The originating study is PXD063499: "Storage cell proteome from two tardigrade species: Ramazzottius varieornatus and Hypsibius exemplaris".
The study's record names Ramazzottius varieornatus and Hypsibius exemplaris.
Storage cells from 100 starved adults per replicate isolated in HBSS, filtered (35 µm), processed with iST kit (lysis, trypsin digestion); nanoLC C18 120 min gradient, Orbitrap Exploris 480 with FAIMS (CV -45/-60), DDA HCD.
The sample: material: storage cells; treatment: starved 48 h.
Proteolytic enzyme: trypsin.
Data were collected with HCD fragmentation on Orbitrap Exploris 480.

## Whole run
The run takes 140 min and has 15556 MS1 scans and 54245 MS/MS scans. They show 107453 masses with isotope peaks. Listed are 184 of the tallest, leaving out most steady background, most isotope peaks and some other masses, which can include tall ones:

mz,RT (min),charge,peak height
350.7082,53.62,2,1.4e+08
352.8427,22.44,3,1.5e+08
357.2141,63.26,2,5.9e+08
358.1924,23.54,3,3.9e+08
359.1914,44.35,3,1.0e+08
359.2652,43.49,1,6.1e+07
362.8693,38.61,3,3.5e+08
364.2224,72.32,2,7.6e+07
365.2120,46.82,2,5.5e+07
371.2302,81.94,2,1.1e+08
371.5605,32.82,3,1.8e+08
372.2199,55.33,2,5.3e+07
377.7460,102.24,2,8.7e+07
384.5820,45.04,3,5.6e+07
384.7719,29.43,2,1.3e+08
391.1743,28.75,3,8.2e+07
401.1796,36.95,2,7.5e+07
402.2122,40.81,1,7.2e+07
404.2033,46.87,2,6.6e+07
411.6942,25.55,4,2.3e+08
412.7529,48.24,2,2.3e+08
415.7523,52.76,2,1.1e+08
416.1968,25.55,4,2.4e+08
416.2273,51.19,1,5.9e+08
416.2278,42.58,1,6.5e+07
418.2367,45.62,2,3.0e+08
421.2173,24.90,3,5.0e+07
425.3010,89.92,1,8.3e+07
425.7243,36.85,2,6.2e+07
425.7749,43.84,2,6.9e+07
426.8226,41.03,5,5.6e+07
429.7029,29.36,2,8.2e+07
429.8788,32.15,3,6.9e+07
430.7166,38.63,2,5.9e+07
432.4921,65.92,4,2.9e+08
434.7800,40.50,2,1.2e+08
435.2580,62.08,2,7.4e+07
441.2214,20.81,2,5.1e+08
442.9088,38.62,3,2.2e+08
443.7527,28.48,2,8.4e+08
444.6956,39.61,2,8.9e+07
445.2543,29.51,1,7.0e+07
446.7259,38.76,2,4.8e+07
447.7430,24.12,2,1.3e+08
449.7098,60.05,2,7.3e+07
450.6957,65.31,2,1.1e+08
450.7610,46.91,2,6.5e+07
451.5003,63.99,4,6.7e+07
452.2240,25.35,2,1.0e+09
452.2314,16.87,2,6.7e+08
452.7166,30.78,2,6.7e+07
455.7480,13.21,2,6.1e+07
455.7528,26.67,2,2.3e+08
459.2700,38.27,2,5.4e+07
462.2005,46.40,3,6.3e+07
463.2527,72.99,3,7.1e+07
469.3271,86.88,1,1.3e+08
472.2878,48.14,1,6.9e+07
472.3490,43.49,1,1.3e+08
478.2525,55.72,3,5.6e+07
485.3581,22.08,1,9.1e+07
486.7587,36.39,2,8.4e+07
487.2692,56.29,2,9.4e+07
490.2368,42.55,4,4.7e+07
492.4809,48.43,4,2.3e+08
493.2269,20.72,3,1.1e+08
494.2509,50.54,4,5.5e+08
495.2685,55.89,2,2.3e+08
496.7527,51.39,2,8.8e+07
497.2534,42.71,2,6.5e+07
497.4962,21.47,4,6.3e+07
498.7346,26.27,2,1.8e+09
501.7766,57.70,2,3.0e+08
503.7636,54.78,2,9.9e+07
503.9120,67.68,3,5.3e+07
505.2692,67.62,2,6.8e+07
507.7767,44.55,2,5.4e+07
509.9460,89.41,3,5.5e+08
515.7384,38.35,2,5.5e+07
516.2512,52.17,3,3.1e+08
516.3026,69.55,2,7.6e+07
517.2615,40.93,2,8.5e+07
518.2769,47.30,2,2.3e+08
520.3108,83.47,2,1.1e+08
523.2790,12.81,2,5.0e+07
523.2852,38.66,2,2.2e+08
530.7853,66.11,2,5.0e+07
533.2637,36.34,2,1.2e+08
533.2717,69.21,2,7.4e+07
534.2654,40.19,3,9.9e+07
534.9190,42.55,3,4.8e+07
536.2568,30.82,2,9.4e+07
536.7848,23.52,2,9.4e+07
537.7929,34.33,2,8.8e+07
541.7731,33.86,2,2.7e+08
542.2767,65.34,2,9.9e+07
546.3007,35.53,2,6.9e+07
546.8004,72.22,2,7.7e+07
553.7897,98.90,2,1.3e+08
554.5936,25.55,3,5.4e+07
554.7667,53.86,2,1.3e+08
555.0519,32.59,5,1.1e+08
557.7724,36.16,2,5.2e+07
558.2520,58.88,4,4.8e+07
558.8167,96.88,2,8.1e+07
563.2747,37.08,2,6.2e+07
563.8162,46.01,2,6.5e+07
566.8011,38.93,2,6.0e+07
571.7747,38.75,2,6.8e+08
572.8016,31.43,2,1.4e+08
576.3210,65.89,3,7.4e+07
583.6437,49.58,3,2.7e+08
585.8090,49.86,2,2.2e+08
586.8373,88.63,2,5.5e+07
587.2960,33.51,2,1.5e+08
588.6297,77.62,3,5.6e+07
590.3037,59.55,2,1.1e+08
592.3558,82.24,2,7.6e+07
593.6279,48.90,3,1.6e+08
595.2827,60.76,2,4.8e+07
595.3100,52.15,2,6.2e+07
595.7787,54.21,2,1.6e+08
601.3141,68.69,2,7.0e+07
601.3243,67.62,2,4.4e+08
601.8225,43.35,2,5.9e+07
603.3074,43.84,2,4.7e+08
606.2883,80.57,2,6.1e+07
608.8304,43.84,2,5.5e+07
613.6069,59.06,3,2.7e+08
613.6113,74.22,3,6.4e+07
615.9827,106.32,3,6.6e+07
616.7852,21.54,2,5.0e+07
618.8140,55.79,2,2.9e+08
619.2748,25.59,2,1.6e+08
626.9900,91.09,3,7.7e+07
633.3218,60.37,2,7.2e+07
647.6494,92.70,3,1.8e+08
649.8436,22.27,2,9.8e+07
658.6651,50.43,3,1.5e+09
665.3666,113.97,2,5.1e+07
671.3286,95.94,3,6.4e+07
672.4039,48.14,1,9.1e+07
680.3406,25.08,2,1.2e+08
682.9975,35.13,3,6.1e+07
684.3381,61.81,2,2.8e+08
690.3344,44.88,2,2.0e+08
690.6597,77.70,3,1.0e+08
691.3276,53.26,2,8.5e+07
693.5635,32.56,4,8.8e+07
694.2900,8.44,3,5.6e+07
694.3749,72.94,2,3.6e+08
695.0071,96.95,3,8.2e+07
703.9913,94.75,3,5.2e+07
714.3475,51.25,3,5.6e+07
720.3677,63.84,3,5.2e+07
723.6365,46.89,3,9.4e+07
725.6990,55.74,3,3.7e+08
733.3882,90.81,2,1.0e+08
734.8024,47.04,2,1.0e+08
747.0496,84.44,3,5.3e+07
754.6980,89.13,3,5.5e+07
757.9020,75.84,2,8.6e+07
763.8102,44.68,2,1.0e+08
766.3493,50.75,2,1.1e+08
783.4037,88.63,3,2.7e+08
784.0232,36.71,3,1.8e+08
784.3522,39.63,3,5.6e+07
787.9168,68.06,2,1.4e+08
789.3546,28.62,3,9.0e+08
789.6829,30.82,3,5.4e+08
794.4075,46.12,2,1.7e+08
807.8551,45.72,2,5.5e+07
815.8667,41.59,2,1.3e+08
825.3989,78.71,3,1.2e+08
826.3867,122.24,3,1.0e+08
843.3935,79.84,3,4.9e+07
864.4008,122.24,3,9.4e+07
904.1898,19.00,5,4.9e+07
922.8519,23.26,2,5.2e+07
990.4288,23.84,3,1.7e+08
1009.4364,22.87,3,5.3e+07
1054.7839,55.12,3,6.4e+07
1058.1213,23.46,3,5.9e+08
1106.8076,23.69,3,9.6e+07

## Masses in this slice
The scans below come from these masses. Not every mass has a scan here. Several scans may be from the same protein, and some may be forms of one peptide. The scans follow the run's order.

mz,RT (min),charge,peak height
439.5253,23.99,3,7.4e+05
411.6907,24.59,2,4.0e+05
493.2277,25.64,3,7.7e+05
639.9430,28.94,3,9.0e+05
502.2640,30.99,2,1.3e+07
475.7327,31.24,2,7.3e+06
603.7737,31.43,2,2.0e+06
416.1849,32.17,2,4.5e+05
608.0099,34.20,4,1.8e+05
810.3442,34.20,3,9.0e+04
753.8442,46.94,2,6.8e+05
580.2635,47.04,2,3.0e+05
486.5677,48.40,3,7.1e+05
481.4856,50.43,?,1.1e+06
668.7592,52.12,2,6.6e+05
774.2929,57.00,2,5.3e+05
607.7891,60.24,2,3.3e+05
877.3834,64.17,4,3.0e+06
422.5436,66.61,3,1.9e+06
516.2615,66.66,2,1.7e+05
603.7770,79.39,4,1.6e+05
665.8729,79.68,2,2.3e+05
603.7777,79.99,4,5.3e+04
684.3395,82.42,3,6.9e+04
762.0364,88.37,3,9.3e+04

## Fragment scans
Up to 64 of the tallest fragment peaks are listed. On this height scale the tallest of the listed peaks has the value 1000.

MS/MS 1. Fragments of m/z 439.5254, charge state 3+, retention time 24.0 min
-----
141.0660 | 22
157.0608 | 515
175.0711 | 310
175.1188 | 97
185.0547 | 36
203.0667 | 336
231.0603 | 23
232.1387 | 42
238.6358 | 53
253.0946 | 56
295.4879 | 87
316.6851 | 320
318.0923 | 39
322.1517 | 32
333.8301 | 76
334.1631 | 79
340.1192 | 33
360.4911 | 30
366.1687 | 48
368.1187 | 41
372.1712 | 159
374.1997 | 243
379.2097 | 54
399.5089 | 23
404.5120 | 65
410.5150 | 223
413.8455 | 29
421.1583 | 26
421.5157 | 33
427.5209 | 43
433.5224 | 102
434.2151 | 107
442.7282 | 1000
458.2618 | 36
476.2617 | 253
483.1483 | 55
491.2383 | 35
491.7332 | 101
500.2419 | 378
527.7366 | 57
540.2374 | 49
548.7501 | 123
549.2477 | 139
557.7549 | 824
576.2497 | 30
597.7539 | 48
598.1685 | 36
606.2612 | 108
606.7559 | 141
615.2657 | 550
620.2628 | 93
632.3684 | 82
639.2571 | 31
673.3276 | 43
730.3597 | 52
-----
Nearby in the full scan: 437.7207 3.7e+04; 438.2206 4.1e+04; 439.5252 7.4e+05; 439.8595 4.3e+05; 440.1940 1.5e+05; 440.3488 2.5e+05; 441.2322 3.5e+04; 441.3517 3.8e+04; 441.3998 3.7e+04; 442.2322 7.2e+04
ID: SDDDHDRPFGR (confidence 99%)
From: Uncharacterized protein (RvY_17181-1, A0A1D1W193)
Fragment matches:
175.0711	a2
175.1188	y1
185.0547	b2-H2O
203.0667	b2
231.0603	int. DD
232.1387	y2
238.6358	y4(2+)
253.0946	int. DH
316.6851	y5(2+)
318.0923	b3
333.8301	y8(3+)
334.1631	y8(3+) 13C
368.1187	int. DDH
372.1712	y9(3+)
374.1997	y6(2+)
379.2097	y3
410.5150	y10(3+)
421.1583	b7(2+)
433.5224	precursor-H2O(3+)
434.2151	y7-NH3(2+)
442.7282	y7(2+)
476.2617	y4
483.1483	int. DDDH
491.2383	y8-H2O(2+)
491.7332	y8-NH3(2+)
500.2419	y8(2+)
548.7501	y9-H2O(2+)
549.2477	y9-NH3(2+)
557.7549	y9(2+)
606.2612	y10-H2O(2+)
606.7559	y10-NH3(2+)
615.2657	y10(2+)
632.3684	y5
730.3597	y6-NH3

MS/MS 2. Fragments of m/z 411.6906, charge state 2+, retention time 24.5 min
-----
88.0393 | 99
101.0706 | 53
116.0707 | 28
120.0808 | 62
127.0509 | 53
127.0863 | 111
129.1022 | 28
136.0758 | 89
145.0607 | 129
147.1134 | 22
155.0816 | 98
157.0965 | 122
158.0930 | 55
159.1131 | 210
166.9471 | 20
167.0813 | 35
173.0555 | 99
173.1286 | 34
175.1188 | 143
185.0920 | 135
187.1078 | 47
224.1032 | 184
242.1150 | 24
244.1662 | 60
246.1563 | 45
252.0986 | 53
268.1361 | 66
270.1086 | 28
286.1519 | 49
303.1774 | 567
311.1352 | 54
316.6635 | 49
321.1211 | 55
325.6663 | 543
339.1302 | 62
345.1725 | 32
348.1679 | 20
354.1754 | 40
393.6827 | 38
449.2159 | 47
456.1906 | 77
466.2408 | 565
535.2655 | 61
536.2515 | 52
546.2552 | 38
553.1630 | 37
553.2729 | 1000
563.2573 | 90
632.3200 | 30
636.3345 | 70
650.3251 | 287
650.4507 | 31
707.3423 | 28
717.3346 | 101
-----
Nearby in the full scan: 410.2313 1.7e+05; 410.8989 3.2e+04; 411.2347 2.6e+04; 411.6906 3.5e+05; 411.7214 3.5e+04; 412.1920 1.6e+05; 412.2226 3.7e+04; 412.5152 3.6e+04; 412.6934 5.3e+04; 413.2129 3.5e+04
ID: DGPSYGAR (confidence 99%)
From: Uncharacterized protein (RvY_17181-1, A0A1D1W193)
Fragment matches:
88.0393	a1
127.0863	int. GP-CO
136.0758	immonium Y
145.0607	a2
155.0816	int. GP
157.0965	int. PS-CO
158.0930	y1-NH3
167.0813	int. PS-H2O
173.0555	b2
175.1188	y1
185.0920	int. PS
242.1150	a3
246.1563	y2
252.0986	b3-H2O
268.1361	y5-H2O(2+)
270.1086	b3
286.1519	y3-NH3
303.1774	y3
316.6635	y6-H2O(2+)
325.6663	y6(2+)
339.1302	b4-H2O
345.1725	y7-H2O(2+)
354.1754	y7(2+)
449.2159	y4-NH3
466.2408	y4
535.2655	y5-H2O
536.2515	y5-NH3
553.2729	y5
632.3200	y6-H2O
650.3251	y6
707.3423	y7

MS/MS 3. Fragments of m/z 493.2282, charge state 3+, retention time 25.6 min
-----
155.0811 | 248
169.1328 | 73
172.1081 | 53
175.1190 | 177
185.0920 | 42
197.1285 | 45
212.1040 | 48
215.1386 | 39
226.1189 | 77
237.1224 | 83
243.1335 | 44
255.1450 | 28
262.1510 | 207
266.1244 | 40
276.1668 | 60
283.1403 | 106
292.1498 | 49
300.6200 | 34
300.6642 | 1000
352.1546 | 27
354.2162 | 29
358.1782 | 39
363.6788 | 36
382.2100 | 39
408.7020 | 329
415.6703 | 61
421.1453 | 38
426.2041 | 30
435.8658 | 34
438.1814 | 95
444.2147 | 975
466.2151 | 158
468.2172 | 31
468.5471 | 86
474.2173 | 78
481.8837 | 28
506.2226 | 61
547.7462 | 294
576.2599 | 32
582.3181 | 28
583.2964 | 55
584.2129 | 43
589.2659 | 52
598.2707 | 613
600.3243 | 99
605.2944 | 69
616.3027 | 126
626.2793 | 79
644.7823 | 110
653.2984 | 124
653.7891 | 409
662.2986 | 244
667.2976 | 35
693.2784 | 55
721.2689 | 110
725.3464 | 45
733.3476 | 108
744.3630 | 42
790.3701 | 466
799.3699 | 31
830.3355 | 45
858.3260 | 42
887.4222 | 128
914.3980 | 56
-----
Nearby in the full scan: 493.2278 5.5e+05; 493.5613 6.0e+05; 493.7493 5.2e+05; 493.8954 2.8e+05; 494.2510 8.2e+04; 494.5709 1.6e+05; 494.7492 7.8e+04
ID: GPQTYDTDGPRDR (confidence 99%)
From: Uncharacterized protein (RvY_17181-1, A0A1D1W193)
Fragment matches:
155.0811	b2
175.1190	y1
226.1189	int. PQ
255.1450	a3
283.1403	b3
292.1498	y5-NH3(2+)
300.6642	y5(2+)
358.1782	y6(2+)
408.7020	y7(2+)
466.2151	y8(2+)
474.2173	y12(3+)
547.7462	y9(2+)
583.2964	y5-NH3
589.2659	y10-H2O(2+)
598.2707	y10(2+)
600.3243	y5
653.2984	y11-H2O(2+)
653.7891	y11-NH3(2+)
662.2986	y11(2+)
799.3699	y7-NH3
914.3980	y8-NH3
Likely also present: VPGGAVEDSR/2 at m/z 493.75, with b2 197.1285, y2 262.1510, b5 382.2100, y4 506.2226, b8 725.3464, y7 733.3476, y8 790.3701, y9 887.4222

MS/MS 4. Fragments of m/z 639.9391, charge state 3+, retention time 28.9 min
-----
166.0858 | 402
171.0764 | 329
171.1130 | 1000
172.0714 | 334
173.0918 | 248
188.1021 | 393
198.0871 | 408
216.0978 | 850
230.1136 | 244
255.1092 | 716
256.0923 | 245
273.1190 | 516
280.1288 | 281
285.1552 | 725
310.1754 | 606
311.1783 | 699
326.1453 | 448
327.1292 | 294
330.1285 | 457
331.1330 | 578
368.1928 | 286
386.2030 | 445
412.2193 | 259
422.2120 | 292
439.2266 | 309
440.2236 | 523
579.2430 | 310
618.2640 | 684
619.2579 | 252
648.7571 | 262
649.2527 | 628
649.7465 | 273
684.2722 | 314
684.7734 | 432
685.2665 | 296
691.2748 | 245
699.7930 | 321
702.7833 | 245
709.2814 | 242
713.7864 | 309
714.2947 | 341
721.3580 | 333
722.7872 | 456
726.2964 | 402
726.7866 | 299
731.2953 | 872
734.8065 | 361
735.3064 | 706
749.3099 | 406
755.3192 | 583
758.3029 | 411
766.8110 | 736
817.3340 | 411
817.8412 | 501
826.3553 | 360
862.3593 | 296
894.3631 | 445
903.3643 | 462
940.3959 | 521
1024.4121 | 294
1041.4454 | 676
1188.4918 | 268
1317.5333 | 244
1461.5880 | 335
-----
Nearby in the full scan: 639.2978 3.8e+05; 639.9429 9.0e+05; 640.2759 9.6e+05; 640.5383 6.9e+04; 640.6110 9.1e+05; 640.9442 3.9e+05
ID: LGNTAGSEM[Oxidation]TNAHHSNNF (confidence 90%)
From: LIM zinc-binding domain-containing protein (RvY_12470, A0A1D1VJL9)
Fragment matches:
166.0858	y1
171.1130	b2
172.0714	int. GN
173.0918	int. TA
188.1021	int. NT-CO
198.0871	int. NT-H2O
216.0978	int. NT
230.1136	int. TAG
255.1092	int. GNT-H2O
273.1190	int. GNT
280.1288	y2
285.1552	b3
368.1928	b4-H2O
386.2030	b4
439.2266	b5-H2O
618.2640	y5
702.7833	y12(2+)
722.7872	y13-NH3(2+)
731.2953	y13(2+)
755.3192	y6
758.3029	y14-NH3(2+)
766.8110	y14(2+)
817.3340	y15(2+)
817.8412	y15(2+) 13C
826.3553	y7
894.3631	y17-NH3(2+)
940.3959	y8
1024.4121	y9-NH3
1041.4454	y9
1188.4918	y10
1317.5333	y11
1461.5880	y13

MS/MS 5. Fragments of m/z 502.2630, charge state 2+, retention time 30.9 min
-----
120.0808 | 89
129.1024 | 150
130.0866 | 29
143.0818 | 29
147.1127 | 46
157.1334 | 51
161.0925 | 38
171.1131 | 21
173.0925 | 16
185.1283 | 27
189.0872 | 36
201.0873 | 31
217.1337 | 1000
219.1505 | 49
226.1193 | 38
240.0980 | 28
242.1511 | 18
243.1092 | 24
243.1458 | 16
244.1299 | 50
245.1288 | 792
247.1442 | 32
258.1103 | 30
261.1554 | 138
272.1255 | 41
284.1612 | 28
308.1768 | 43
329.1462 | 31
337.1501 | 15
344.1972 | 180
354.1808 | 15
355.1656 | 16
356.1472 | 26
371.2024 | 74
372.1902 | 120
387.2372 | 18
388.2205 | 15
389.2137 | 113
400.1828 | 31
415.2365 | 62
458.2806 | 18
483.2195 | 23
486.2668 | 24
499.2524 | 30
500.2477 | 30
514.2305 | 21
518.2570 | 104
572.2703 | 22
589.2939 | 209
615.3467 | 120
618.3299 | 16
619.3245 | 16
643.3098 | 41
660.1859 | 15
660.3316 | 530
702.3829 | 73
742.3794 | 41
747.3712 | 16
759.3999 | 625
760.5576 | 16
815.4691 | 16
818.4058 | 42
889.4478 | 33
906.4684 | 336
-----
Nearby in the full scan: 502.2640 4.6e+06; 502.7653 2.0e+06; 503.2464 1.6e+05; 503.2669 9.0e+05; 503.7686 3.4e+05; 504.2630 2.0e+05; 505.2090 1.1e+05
ID: PFVAAEQNK (confidence 99%)
From: LIM zinc-binding domain-containing protein (RvY_12470, A0A1D1VJL9)
Fragment matches:
120.0808	immonium F
129.1024	y1-H2O
130.0866	y1-NH3
143.0818	int. AA
147.1127	y1
171.1131	int. VA
173.0925	int. AE-CO
201.0873	int. AE
217.1337	a2
219.1505	int. FV-CO
240.0980	int. EQ-H2O
242.1511	int. VAA
243.1092	int. QN
243.1458	y2-H2O
244.1299	y2-NH3
245.1288	b2
247.1442	int. FV
258.1103	int. EQ
261.1554	y2
272.1255	int. AAE
329.1462	int. AEQ
344.1972	b3
371.2024	y7-H2O(2+)
372.1902	y3-NH3
387.2372	a4
389.2137	y3
400.1828	int. AAEQ
415.2365	b4
486.2668	b5
500.2477	y4-H2O
518.2570	y4
572.2703	y5-NH3
589.2939	y5
643.3098	y6-NH3
660.3316	y6
742.3794	y7-NH3
759.3999	y7
889.4478	y8-NH3
906.4684	y8

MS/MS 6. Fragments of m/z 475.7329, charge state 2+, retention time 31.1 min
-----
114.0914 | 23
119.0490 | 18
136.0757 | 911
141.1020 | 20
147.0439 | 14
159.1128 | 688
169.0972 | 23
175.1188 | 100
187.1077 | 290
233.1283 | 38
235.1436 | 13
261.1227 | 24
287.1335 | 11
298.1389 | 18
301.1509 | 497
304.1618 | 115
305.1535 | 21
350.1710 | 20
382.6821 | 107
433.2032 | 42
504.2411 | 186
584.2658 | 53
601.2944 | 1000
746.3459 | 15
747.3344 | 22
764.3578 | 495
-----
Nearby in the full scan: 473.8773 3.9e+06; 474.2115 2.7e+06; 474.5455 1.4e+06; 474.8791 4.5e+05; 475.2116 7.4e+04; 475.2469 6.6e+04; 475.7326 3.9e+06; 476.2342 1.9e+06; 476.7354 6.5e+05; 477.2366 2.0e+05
ID: SVYPAEER (confidence 99%)
From: LIM zinc-binding domain-containing protein (RvY_12470, A0A1D1VJL9)
Fragment matches:
136.0757	immonium Y
159.1128	a2
169.0972	b2-H2O
175.1188	y1
187.1077	b2
233.1283	int. YP-CO
261.1227	int. YP
287.1335	y2-NH3
298.1389	int. PAE
301.1509	y5(2+)
304.1618	y2
350.1710	b3
382.6821	y6(2+)
433.2032	y3
504.2411	y4
584.2658	y5-NH3
601.2944	y5
746.3459	y6-H2O
747.3344	y6-NH3
764.3578	y6

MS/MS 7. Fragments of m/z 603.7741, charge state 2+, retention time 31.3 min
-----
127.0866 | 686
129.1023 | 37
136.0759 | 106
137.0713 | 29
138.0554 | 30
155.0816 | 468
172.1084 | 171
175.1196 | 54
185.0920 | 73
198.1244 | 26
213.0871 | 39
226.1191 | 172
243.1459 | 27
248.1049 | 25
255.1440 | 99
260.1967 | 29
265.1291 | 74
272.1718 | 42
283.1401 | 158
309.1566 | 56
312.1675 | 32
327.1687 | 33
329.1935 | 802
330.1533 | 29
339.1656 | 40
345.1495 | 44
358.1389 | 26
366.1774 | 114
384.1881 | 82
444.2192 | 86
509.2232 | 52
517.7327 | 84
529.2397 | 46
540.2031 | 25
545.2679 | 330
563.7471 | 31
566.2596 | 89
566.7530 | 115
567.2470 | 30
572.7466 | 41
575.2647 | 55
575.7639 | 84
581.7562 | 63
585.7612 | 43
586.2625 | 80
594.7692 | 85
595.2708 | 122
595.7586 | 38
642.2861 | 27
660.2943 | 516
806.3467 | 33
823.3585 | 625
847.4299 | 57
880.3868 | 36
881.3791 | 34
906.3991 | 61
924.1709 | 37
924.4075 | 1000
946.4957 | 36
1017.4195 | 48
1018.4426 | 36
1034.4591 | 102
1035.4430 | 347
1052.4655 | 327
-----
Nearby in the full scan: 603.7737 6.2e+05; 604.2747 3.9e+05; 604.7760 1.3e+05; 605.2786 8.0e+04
Against scan 3, the neutral mass is about 271.13 Da lighter. Shared peaks include scan 3's b2, b3 and y1. Moved by the same mass: that scan's y5 to 329.1935 (y3 here).
ID: GPQTYDTDGPR (confidence 99%)
From: Uncharacterized protein (RvY_17181-1, A0A1D1W193)
Fragment matches:
127.0866	a2
136.0759	immonium Y
137.0713	b2-H2O
155.0816	b2
175.1196	y1
198.1244	int. PQ-CO
226.1191	int. PQ
255.1440	a3
265.1291	b3-H2O
272.1718	y2
283.1401	b3
309.1566	int. PQT-H2O
312.1675	y3-NH3
327.1687	int. PQT
329.1935	y3
366.1774	b4-H2O
384.1881	b4
444.2192	y4
517.7327	y9-H2O(2+)
529.2397	b5-H2O
545.2679	y5
566.2596	y10-H2O(2+)
566.7530	y10-NH3(2+)
575.2647	y10(2+)
594.7692	precursor-H2O(2+)
595.2708	precursor-H2O(2+) 13C
642.2861	y6-H2O
660.2943	y6
823.3585	y7
906.3991	y8-H2O
924.4075	y8
1034.4591	y9-H2O
1035.4430	y9-NH3
1052.4655	y9

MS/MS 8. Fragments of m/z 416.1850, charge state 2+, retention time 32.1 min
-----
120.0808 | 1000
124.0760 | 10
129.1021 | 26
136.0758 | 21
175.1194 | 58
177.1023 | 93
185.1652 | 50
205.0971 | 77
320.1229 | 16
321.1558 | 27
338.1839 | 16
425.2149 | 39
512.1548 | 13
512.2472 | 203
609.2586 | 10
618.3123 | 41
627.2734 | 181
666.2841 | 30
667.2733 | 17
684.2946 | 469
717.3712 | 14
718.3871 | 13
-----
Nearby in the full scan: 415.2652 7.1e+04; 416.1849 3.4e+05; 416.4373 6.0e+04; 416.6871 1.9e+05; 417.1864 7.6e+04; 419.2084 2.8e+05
ID: FGN[Deamidated]SSYR (confidence 99%)
From: Uncharacterized protein (RvY_17181-1, A0A1D1W193)
Fragment matches:
120.0808	immonium F
136.0758	immonium Y
175.1194	y1
177.1023	a2
205.0971	b2
320.1229	b3
321.1558	y2-NH3
338.1839	y2
425.2149	y3
512.2472	y4
609.2586	y5-H2O
627.2734	y5
666.2841	y6-H2O
667.2733	y6-NH3
684.2946	y6

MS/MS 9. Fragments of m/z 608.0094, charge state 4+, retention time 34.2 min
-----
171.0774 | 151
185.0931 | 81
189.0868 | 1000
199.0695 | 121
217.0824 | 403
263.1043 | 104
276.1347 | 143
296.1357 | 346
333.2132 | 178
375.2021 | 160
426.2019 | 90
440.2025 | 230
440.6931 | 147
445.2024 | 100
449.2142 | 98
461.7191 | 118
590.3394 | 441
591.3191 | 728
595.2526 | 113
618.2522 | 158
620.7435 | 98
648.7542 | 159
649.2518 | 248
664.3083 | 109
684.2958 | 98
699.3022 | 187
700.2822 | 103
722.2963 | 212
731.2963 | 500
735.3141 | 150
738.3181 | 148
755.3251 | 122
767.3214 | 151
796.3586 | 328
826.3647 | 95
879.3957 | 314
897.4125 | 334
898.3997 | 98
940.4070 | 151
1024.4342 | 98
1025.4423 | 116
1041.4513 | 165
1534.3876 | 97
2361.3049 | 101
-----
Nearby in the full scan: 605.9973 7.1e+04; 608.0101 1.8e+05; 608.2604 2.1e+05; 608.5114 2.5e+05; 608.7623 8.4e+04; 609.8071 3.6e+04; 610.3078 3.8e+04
Compared with scan 4, the neutral mass is about 511.21 Da heavier. Shared peaks include that scan's y6, y7, y8, y9 and y13(2+). Moved by the same mass: that scan's b3 to 796.3586 (b8 here), b4 to 897.4125 (b9 here).
ID: DTGTHLGNTAGSEM[Oxidation]TNAHHSNNF (confidence 90%)
From: LIM zinc-binding domain-containing protein (RvY_12470, A0A1D1VJL9)
Fragment matches:
189.0868	a2
199.0695	b2-H2O
217.0824	b2
263.1043	y2-NH3
296.1357	int. GTH
440.2025	b9-H2O(2+)
440.6931	b9-NH3(2+)
449.2142	b9(2+)
664.3083	b7-H2O
722.2963	y13-H2O(2+)
731.2963	y13(2+)
738.3181	y21(3+)
755.3251	y6
796.3586	b8
826.3647	y7
879.3957	b9-H2O
897.4125	b9
940.4070	y8
1024.4342	y9-NH3
1025.4423	y9-NH3 13C
1041.4513	y9

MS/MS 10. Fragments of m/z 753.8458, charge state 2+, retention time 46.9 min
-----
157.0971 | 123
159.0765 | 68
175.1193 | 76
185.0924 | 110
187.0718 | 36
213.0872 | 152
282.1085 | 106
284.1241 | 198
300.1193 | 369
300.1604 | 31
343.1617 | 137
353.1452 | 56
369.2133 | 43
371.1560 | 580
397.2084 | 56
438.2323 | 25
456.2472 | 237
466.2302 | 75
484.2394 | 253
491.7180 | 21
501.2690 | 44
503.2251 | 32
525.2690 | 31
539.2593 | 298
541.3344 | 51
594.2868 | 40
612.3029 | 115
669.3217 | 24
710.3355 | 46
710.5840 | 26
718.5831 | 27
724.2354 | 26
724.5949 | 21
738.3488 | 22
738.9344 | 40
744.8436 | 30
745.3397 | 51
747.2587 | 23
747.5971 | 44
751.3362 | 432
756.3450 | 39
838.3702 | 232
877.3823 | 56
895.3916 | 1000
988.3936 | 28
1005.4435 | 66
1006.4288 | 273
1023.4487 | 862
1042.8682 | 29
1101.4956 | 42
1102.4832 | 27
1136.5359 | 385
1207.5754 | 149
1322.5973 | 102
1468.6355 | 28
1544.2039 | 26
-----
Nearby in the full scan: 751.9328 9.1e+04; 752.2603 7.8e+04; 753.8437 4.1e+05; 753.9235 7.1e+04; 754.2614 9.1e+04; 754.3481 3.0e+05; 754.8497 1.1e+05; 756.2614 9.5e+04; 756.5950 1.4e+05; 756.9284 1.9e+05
ID: SPDALQGSPDGGSYR (confidence 99%)
From: Uncharacterized protein (RvY_17181-1, A0A1D1W193)
Fragment matches:
157.0971	a2
159.0765	int. DA-CO
175.1193	y1
185.0924	b2
187.0718	int. DA
213.0872	int. PD
282.1085	b3-H2O
284.1241	int. PDA
300.1193	b3
343.1617	a4
353.1452	b4-H2O
371.1560	b4
397.2084	int. PDAL
456.2472	a5
466.2302	b5-H2O
484.2394	b5
503.2251	y10-H2O(2+)
525.2690	int. PDALQ
539.2593	y5
594.2868	b6-H2O
612.3029	b6
669.3217	b7
710.3355	y14(2+)
738.3488	b8-H2O
744.8436	precursor-H2O(2+)
745.3397	precursor-NH3(2+)
751.3362	y7
756.3450	b8
838.3702	y8
877.3823	y9-H2O
895.3916	y9
1005.4435	y10-H2O
1006.4288	y10-NH3
1023.4487	y10
1136.5359	y11
1207.5754	y12
1322.5973	y13

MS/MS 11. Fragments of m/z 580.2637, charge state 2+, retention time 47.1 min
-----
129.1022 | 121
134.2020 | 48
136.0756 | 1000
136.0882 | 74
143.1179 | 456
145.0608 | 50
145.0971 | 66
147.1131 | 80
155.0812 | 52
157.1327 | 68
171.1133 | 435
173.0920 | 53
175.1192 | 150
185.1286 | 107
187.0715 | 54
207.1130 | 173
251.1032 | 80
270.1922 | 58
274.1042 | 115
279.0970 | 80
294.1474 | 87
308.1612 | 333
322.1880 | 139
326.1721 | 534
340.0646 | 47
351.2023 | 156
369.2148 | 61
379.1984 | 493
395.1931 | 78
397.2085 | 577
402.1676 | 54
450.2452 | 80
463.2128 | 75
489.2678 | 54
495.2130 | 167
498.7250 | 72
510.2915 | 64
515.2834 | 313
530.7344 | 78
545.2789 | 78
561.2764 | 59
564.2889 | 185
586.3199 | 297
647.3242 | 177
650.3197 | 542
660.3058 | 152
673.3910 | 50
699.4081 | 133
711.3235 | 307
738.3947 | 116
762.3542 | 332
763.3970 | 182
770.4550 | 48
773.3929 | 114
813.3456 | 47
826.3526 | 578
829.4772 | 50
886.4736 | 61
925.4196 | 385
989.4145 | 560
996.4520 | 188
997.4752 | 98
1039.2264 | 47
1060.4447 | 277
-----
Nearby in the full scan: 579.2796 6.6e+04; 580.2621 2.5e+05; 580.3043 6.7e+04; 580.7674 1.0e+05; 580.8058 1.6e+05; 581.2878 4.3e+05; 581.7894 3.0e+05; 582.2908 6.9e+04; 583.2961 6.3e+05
ID: VAYDM[Oxidation]NQFR (confidence 99%)
From: Uncharacterized protein (RvY_17181-1, A0A1D1W193)
Fragment matches:
136.0756	immonium Y
143.1179	a2
171.1133	b2
175.1192	y1
322.1880	y2
450.2452	y3
463.2128	y7-CH4SO(2+)
495.2130	y7(2+)
530.7344	y8(2+)
564.2889	y4
647.3242	y5-CH4SO
711.3235	y5
762.3542	y6-CH4SO
826.3526	y6
925.4196	y7-CH4SO
989.4145	y7
996.4520	y8-CH4SO
1060.4447	y8

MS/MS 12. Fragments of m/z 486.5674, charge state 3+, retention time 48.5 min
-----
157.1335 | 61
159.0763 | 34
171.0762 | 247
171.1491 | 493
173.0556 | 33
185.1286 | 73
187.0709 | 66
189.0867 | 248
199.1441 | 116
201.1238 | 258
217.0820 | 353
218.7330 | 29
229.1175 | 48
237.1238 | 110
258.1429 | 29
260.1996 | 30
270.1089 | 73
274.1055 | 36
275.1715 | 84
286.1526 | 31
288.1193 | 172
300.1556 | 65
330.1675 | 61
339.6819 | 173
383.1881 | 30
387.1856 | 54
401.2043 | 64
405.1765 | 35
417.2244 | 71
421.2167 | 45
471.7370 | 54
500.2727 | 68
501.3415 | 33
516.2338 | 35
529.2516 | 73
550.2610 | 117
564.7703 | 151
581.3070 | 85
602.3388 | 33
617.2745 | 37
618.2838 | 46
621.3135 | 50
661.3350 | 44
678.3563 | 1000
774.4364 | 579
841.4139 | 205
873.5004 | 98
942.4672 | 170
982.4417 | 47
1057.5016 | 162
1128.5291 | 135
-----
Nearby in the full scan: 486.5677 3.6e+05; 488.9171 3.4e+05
ID: TDIADTYPYRN[Deamidated]K (confidence 95%)
From: Uncharacterized protein (RvY_17181-1, A0A1D1W193)
Fragment matches:
157.1335	int. IA-CO
159.0763	int. AD-CO
185.1286	int. IA
187.0709	int. AD
189.0867	a2
201.1238	int. DI-CO
217.0820	b2
229.1175	int. DI
270.1089	int. ADT-H2O
288.1193	int. ADT
300.1556	int. DIA
330.1675	b3
339.6819	y5(2+)
383.1881	b4-H2O
401.2043	b4
417.2244	int. PYR
421.2167	y6(2+)
471.7370	y7(2+)
516.2338	b5
529.2516	y8(2+)
564.7703	y9(2+)
581.3070	y4
617.2745	b6
621.3135	y10(2+)
661.3350	y5-NH3
678.3563	y5
841.4139	y6
942.4672	y7
1057.5016	y8
1128.5291	y9

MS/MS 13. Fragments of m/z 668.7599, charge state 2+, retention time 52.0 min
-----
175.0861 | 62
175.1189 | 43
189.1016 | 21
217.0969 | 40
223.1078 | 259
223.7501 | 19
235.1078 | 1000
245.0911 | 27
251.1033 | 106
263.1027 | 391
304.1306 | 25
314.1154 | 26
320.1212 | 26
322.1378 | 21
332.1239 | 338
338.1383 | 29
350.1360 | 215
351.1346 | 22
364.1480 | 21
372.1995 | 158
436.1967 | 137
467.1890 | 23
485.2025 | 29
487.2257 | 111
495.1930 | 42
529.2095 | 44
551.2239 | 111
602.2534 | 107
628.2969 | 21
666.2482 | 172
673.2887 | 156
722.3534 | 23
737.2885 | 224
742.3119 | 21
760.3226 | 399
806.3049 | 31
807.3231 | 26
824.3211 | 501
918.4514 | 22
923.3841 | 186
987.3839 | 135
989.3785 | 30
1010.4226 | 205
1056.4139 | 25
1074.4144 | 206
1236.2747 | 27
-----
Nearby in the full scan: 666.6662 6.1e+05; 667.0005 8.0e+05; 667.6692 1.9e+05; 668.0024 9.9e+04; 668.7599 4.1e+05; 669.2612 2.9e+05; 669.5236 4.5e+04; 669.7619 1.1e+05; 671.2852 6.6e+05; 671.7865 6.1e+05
ID: DFSYSADDGGM[Oxidation]R (confidence 99%)
From: Uncharacterized protein (RvY_17181-1, A0A1D1W193)
Fragment matches:
175.1189	y1
223.1078	int. SY-CO
235.1078	a2
245.0911	b2-H2O
251.1033	int. SY
263.1027	b2
322.1378	a3
332.1239	b3-H2O
350.1360	b3
372.1995	y4-CH4SO
436.1967	y4
485.2025	int. FSYS
487.2257	y5-CH4SO
551.2239	y5
602.2534	y6-CH4SO
666.2482	y6
673.2887	y7-CH4SO
737.2885	y7
760.3226	y8-CH4SO
806.3049	y8-H2O
824.3211	y8
923.3841	y9-CH4SO
987.3839	y9
1010.4226	y10-CH4SO
1056.4139	y10-H2O
1074.4144	y10

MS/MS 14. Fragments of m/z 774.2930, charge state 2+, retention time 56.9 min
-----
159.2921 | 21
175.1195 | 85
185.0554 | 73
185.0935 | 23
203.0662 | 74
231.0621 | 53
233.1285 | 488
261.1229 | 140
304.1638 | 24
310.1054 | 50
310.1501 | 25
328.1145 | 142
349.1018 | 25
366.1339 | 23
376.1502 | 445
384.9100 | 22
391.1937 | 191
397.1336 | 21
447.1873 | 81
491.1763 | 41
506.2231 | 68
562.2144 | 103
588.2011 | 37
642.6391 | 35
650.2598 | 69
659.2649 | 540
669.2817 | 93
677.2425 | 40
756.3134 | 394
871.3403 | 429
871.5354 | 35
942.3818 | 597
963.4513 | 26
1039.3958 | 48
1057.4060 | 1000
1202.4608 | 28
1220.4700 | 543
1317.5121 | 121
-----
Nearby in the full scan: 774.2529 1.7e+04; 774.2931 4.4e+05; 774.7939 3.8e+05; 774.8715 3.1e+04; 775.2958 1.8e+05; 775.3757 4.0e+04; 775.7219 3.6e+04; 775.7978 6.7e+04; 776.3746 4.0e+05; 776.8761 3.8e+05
ID: DDPYDADSYDSER (confidence 99%)
From: Uncharacterized protein (RvY_17181-1, A0A1D1W193)
Fragment matches:
175.1195	y1
203.0662	a2
231.0621	b2
233.1285	int. PY-CO
261.1229	int. PY
304.1638	y2
310.1054	b3-H2O
328.1145	b3
376.1502	int. DPY
391.1937	y3
447.1873	int. PYDA
491.1763	b4
506.2231	y4
562.2144	int. PYDAD
588.2011	b5-H2O
650.2598	y11-H2O(2+)
659.2649	y11(2+)
669.2817	y5
677.2425	b6
756.3134	y6
871.3403	y7
942.3818	y8
1039.3958	y9-H2O
1057.4060	y9
1202.4608	y10-H2O
1220.4700	y10
1317.5121	y11

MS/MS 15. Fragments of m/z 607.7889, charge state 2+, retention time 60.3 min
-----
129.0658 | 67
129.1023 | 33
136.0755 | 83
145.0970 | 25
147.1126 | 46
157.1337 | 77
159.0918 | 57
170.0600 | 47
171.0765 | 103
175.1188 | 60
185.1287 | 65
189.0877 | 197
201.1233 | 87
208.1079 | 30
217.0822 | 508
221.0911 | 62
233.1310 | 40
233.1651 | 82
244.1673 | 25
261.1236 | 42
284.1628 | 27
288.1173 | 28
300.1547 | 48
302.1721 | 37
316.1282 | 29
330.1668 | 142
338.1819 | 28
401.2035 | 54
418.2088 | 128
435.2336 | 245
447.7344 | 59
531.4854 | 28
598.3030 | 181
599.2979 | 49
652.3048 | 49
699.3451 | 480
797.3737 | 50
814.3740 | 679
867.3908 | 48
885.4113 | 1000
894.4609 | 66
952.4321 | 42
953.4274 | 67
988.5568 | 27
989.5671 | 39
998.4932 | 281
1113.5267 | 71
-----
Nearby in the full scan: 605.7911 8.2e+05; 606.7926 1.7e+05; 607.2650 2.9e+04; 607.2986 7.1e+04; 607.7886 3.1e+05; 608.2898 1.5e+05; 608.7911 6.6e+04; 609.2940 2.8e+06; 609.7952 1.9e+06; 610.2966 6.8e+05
Against scan 12, the neutral mass is about 243.12 Da lighter. The peaks in common include that scan's b2, b3 and b4. Moved by the same mass: scan 12's y4 to 338.1819 (y2 here), y5 to 435.2336 (y3 here), y6 to 598.3030 (y4 here), y7 to 699.3451 (y5 here), y8 to 814.3740 (y6 here).
ID: TDIADTYPYR (confidence 99%)
From: Uncharacterized protein (RvY_17181-1, A0A1D1W193)
Fragment matches:
136.0755	immonium Y
157.1337	int. IA-CO
175.1188	y1
185.1287	int. IA
189.0877	a2
217.0822	b2
233.1310	int. YP-CO
261.1236	int. YP
288.1173	int. ADT
300.1547	int. DIA
302.1721	a3
330.1668	b3
338.1819	y2
401.2035	b4
418.2088	y3-NH3
435.2336	y3
598.3030	y4
699.3451	y5
814.3740	y6
867.3908	y7-H2O
885.4113	y7
998.4932	y8
1113.5267	y9

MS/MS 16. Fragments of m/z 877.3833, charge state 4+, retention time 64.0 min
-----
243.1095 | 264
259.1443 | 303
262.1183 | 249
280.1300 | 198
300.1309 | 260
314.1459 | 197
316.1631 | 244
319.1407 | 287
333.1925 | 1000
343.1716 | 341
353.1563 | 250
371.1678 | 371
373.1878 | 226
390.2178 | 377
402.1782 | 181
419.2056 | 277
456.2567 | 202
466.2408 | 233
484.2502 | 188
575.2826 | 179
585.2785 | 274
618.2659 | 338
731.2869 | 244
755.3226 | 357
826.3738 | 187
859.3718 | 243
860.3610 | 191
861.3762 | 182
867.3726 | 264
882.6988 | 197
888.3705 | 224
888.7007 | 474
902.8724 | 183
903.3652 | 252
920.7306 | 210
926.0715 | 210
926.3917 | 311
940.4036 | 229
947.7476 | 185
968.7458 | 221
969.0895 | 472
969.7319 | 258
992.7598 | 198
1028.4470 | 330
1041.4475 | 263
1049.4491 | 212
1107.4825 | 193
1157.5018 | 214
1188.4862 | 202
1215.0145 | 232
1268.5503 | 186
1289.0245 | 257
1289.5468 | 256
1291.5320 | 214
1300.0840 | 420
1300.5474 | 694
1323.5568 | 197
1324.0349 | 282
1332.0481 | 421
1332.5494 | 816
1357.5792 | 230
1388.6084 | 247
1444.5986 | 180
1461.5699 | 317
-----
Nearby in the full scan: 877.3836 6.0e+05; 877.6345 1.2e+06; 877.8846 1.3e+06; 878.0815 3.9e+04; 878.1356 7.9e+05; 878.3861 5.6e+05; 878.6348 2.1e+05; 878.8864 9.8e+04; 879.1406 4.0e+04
Against scan 9, this peptide measures about 1077.50 Da heavier. Recurring here: scan 9's y6, y7, y8, y9 and y13(2+).
ID: GVGFGGGAGALSM[Oxidation]DTGTHLGNTAGSEM[Oxidation]TNAHHSNNF (confidence 90%)
From: LIM zinc-binding domain-containing protein (RvY_12470, A0A1D1VJL9)
Fragment matches:
243.1095	int. GGGA
262.1183	y2-H2O
280.1300	y2
319.1407	int. GFGG
343.1716	b4-H2O
585.2785	b8-H2O
618.2659	y5
731.2869	y13(2+)
755.3226	y6
826.3738	y7
859.3718	y24(3+)
888.3705	y25(3+)
888.7007	y25(3+) 13C
902.8724	y17(2+)
926.0715	y26(3+)
940.4036	y8
968.7458	y28(3+)
1041.4475	y9
1049.4491	y32(3+)
1157.5018	y22(2+)
1188.4862	y10
1215.0145	y23(2+)
1323.5568	y25-NH3(2+)
1332.0481	y25(2+)
1332.5494	b29-NH3(2+)
1388.6084	y26(2+)
1461.5699	y13

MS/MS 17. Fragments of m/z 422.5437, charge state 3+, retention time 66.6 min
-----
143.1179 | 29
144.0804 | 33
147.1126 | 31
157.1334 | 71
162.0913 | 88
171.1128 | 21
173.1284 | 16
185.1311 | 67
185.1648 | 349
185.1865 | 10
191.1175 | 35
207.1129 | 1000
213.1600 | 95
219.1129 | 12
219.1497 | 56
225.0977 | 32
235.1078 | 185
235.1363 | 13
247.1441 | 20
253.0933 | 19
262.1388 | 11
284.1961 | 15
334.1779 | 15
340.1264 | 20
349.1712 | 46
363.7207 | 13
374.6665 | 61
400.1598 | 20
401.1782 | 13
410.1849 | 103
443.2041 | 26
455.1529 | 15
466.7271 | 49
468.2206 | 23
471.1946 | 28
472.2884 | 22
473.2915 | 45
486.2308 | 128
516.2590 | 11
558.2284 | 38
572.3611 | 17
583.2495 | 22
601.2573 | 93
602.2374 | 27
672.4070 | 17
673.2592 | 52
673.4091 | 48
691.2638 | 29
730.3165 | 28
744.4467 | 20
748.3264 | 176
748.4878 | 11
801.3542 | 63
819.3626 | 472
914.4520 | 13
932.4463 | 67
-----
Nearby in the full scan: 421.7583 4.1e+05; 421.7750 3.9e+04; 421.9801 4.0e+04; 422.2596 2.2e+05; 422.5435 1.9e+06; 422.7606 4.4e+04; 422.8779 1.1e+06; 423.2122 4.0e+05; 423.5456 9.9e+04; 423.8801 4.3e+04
ID: SFVIAFDHSDK (confidence 99%)
From: Uncharacterized protein (RvY_17181-1, A0A1D1W193)
Fragment matches:
147.1126	y1
185.1648	int. VI-CO
191.1175	int. AF-CO
207.1129	a2
213.1600	int. VI
219.1129	int. AF
219.1497	int. FV-CO
225.0977	int. HS
235.1078	b2
247.1441	int. FV
253.0933	int. DH
262.1388	y2
284.1961	int. VIA
334.1779	b3
340.1264	int. DHS
349.1712	y3
374.6665	y6(2+)
400.1598	int. FDH
401.1782	y7-H2O(2+)
410.1849	y7(2+)
455.1529	int. DHSD
466.7271	y8(2+)
468.2206	y4-H2O
471.1946	int. AFDH
486.2308	y4
516.2590	y9(2+)
583.2495	y5-H2O
601.2573	y5
730.3165	y6-H2O
748.3264	y6
801.3542	y7-H2O
819.3626	y7
932.4463	y8

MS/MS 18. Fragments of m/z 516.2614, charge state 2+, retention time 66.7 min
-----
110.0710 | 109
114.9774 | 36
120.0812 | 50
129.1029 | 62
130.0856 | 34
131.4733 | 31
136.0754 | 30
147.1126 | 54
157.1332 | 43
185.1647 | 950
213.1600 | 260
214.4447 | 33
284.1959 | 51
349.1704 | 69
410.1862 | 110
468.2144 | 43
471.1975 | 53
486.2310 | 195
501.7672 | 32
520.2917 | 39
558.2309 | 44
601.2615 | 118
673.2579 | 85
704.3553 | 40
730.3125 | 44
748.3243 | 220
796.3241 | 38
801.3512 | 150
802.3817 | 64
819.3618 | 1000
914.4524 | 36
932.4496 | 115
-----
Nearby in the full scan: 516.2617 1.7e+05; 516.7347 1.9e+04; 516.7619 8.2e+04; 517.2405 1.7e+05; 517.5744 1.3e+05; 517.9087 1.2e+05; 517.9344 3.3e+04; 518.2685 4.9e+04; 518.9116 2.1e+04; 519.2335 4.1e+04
Compared with scan 17, this peptide measures about 234.10 Da lighter. Shared peaks include that scan's y1, y3, y4, y5, y6, y7, y7(2+) and y8.
ID: VIAFDHSDK (confidence 99%)
From: Uncharacterized protein (RvY_17181-1, A0A1D1W193)
Fragment matches:
110.0710	immonium H
120.0812	immonium F
129.1029	y1-H2O
130.0856	y1-NH3
147.1126	y1
185.1647	a2
213.1600	b2
284.1959	b3
349.1704	y3
410.1862	y7(2+)
468.2144	y4-H2O
471.1975	int. AFDH
486.2310	y4
601.2615	y5
730.3125	y6-H2O
748.3243	y6
801.3512	y7-H2O
819.3618	y7
932.4496	y8

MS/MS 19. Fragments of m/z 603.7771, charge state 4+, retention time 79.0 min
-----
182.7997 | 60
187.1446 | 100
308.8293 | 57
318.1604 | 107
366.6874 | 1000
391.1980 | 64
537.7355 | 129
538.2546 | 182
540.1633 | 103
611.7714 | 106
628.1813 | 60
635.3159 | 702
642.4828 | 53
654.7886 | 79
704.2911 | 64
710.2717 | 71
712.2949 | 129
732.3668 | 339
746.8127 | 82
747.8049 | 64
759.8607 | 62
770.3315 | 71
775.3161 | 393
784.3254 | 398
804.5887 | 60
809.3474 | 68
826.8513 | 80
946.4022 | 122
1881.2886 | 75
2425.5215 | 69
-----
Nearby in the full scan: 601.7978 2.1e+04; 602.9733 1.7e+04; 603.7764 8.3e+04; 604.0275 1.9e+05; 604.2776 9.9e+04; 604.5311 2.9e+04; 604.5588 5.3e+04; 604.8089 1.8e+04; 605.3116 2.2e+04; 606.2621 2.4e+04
ID: DDDGHAVVHQFSDSGLPPFSER (confidence 99%)
From: Uncharacterized protein (RvY_17181-1, A0A1D1W193)
Fragment matches:
318.1604	y5(2+)
366.6874	y6(2+)
391.1980	y3
537.7355	b10(2+)
538.2546	y4
540.1633	b5
635.3159	y5
654.7886	b12(2+)
710.2717	b7
712.2949	b13(2+)
732.3668	y6
746.8127	b14-H2O(2+)
775.3161	b15-H2O(2+)
784.3254	b15(2+)
809.3474	b8
946.4022	b9

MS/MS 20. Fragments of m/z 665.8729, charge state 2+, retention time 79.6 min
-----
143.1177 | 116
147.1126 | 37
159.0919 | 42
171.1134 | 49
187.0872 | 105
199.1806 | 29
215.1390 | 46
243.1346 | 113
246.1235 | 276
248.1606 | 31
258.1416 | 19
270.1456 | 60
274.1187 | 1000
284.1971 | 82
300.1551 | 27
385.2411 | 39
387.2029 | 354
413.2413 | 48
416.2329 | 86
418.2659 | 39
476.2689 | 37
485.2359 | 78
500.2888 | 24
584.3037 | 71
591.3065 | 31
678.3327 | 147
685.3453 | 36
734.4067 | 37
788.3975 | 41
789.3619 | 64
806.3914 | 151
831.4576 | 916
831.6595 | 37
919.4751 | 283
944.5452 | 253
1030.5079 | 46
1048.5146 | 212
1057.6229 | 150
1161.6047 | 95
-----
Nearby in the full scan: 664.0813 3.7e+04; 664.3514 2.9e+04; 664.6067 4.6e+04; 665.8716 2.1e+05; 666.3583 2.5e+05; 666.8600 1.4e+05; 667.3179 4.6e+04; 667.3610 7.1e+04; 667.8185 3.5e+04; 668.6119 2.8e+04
ID: SWILPSTQAVTK (confidence 99%)
From: C-type lectin domain-containing protein (RvY_01194-1, A0A1D1UML7)
Fragment matches:
143.1177	int. AV-CO
147.1126	y1
159.0919	immonium W
171.1134	int. AV
246.1235	a2
248.1606	y2
274.1187	b2
387.2029	b3
416.2329	y8(2+)
418.2659	y4
485.2359	int. PSTQA
500.2888	b4
584.3037	int. PSTQAV
734.4067	y7
831.4576	y8
944.5452	y9
1057.6229	y10

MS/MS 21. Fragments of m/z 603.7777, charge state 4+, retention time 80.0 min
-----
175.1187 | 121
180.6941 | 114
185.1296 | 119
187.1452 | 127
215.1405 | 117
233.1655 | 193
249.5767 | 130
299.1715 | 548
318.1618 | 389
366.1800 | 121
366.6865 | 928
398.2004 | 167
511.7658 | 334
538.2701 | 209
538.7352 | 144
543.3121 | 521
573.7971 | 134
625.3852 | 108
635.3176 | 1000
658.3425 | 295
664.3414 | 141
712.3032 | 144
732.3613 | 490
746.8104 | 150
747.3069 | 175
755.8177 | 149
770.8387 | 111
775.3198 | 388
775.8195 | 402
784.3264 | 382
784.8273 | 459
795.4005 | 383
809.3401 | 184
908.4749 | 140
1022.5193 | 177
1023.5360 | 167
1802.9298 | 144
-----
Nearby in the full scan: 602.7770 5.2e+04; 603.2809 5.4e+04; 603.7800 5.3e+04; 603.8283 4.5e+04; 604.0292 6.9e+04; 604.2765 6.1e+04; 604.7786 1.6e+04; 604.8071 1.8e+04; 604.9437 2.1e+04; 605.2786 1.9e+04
The same precursor as scan 19. Shared peaks include that scan's b8, b13(2+), b15(2+), y5, y5(2+), y6 and y6(2+).
ID: DDDGHAVVHQFSDSGLPPFSER (confidence 90%)
From: Uncharacterized protein (RvY_17181-1, A0A1D1W193)
Fragment matches:
175.1187	y1
318.1618	y5(2+)
366.6865	y6(2+)
538.2701	y4
635.3176	y5
712.3032	b13(2+)
732.3613	y6
746.8104	b14-H2O(2+)
747.3069	b14-NH3(2+)
755.8177	b14(2+)
775.3198	b15-H2O(2+)
775.8195	b15-NH3(2+)
784.3264	b15(2+)
784.8273	b15(2+) 13C
809.3401	b8

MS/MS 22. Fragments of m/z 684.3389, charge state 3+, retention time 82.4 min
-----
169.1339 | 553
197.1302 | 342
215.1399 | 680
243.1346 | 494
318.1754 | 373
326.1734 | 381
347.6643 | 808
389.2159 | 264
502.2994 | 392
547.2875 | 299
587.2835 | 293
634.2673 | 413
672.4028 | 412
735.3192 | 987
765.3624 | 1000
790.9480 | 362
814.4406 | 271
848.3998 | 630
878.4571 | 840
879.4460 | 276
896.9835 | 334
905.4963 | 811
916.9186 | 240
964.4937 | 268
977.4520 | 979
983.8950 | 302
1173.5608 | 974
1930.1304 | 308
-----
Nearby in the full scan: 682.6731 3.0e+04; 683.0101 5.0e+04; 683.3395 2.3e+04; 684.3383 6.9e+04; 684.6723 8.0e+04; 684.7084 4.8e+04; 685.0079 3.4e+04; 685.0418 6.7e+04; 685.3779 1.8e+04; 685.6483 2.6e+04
ID: KVDFGM[Oxidation]ALPVELTDENEK (confidence 90%)
From: L-serine deaminase (RvY_09654, A0A1D1VA39)
Fragment matches:
169.1339	int. PV-CO
197.1302	int. PV
215.1399	int. LT
243.1346	int. EL
326.1734	b3-NH3
347.6643	b6(2+)
547.2875	b5
587.2835	y10(2+)
634.2673	y5
735.3192	y6
765.3624	b7
814.4406	b8-CH4SO
848.3998	y7
878.4571	b8
977.4520	y8
1173.5608	y10

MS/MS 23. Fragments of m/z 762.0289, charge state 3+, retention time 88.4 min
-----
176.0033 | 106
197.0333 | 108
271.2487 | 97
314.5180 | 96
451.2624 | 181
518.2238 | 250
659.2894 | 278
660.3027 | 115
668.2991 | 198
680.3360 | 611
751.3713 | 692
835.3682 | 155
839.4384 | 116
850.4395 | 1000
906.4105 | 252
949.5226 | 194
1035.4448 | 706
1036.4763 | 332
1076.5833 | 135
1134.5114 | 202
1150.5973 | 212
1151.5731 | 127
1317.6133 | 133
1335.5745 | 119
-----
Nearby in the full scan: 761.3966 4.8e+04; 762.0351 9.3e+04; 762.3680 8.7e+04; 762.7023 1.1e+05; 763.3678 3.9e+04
ID: RDPSSYEAEVNSVVAGGDLYR (confidence 90%)
From: Uncharacterized protein (RvY_17181-1, A0A1D1W193)
Fragment matches:
451.2624	y3
518.2238	b9(2+)
659.2894	b12-H2O(2+)
668.2991	b12(2+)
680.3360	y6
751.3713	y7
835.3682	b7
850.4395	y8
906.4105	b8
949.5226	y9
1035.4448	b9
1134.5114	b10
1150.5973	y11
1335.5745	b12

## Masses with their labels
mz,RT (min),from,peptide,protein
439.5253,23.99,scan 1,SDDDHDRPFGR,Uncharacterized protein (A0A1D1W193)
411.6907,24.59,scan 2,DGPSYGAR,Uncharacterized protein (A0A1D1W193)
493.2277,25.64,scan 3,GPQTYDTDGPRDR,Uncharacterized protein (A0A1D1W193)
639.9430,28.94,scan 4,LGNTAGSEM[Oxidation]TNAHHSNNF,LIM zinc-binding domain-containing protein (A0A1D1VJL9)
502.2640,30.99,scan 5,PFVAAEQNK,LIM zinc-binding domain-containing protein (A0A1D1VJL9)
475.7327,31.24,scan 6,SVYPAEER,LIM zinc-binding domain-containing protein (A0A1D1VJL9)
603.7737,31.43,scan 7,GPQTYDTDGPR,Uncharacterized protein (A0A1D1W193)
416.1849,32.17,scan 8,FGN[Deamidated]SSYR,Uncharacterized protein (A0A1D1W193)
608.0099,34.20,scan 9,DTGTHLGNTAGSEM[Oxidation]TNAHHSNNF,LIM zinc-binding domain-containing protein (A0A1D1VJL9)
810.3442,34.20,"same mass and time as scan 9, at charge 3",DTGTHLGNTAGSEM[Oxidation]TNAHHSNNF,LIM zinc-binding domain-containing protein (A0A1D1VJL9)
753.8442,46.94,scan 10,SPDALQGSPDGGSYR,Uncharacterized protein (A0A1D1W193)
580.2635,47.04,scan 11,VAYDM[Oxidation]NQFR,Uncharacterized protein (A0A1D1W193)
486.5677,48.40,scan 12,TDIADTYPYRN[Deamidated]K,Uncharacterized protein (A0A1D1W193)
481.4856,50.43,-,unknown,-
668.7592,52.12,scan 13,DFSYSADDGGM[Oxidation]R,Uncharacterized protein (A0A1D1W193)
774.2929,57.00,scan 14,DDPYDADSYDSER,Uncharacterized protein (A0A1D1W193)
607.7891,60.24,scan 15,TDIADTYPYR,Uncharacterized protein (A0A1D1W193)
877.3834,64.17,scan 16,GVGFGGGAGALSM[Oxidation]DTGTHLGNTAGSEM[Oxidation]TNAHHSNNF,LIM zinc-binding domain-containing protein (A0A1D1VJL9)
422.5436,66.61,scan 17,SFVIAFDHSDK,Uncharacterized protein (A0A1D1W193)
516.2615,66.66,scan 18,VIAFDHSDK,Uncharacterized protein (A0A1D1W193)
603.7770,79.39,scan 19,DDDGHAVVHQFSDSGLPPFSER,Uncharacterized protein (A0A1D1W193)
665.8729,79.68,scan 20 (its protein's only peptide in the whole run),SWILPSTQAVTK,C-type lectin domain-containing protein (A0A1D1UML7) (rests on one peptide)
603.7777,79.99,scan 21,DDDGHAVVHQFSDSGLPPFSER,Uncharacterized protein (A0A1D1W193)
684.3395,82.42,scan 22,KVDFGM[Oxidation]ALPVELTDENEK,L-serine deaminase (A0A1D1VA39)
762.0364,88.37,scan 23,RDPSSYEAEVNSVVAGGDLYR,Uncharacterized protein (A0A1D1W193)

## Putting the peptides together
- Scans 1, 2, 3, 7, 8, 10, 11, 12, 13, 14, 15, 17, 18, 19, 21 and 23: 15 peptides of Uncharacterized protein (RvY_17181-1, A0A1D1W193). These scans cover residues 65-79, 129-140, 195-205, 235-242, 249-261, 430-438, 634-646, 725-735, 788-809, 900-918 and 934-954 of its 1098 residues.
- Scans 4, 5, 6, 9 and 16: 5 peptides of LIM zinc-binding domain-containing protein (RvY_12470, A0A1D1VJL9). These scans cover residues 2-10, 17-24 and 71-106 of its 106 residues.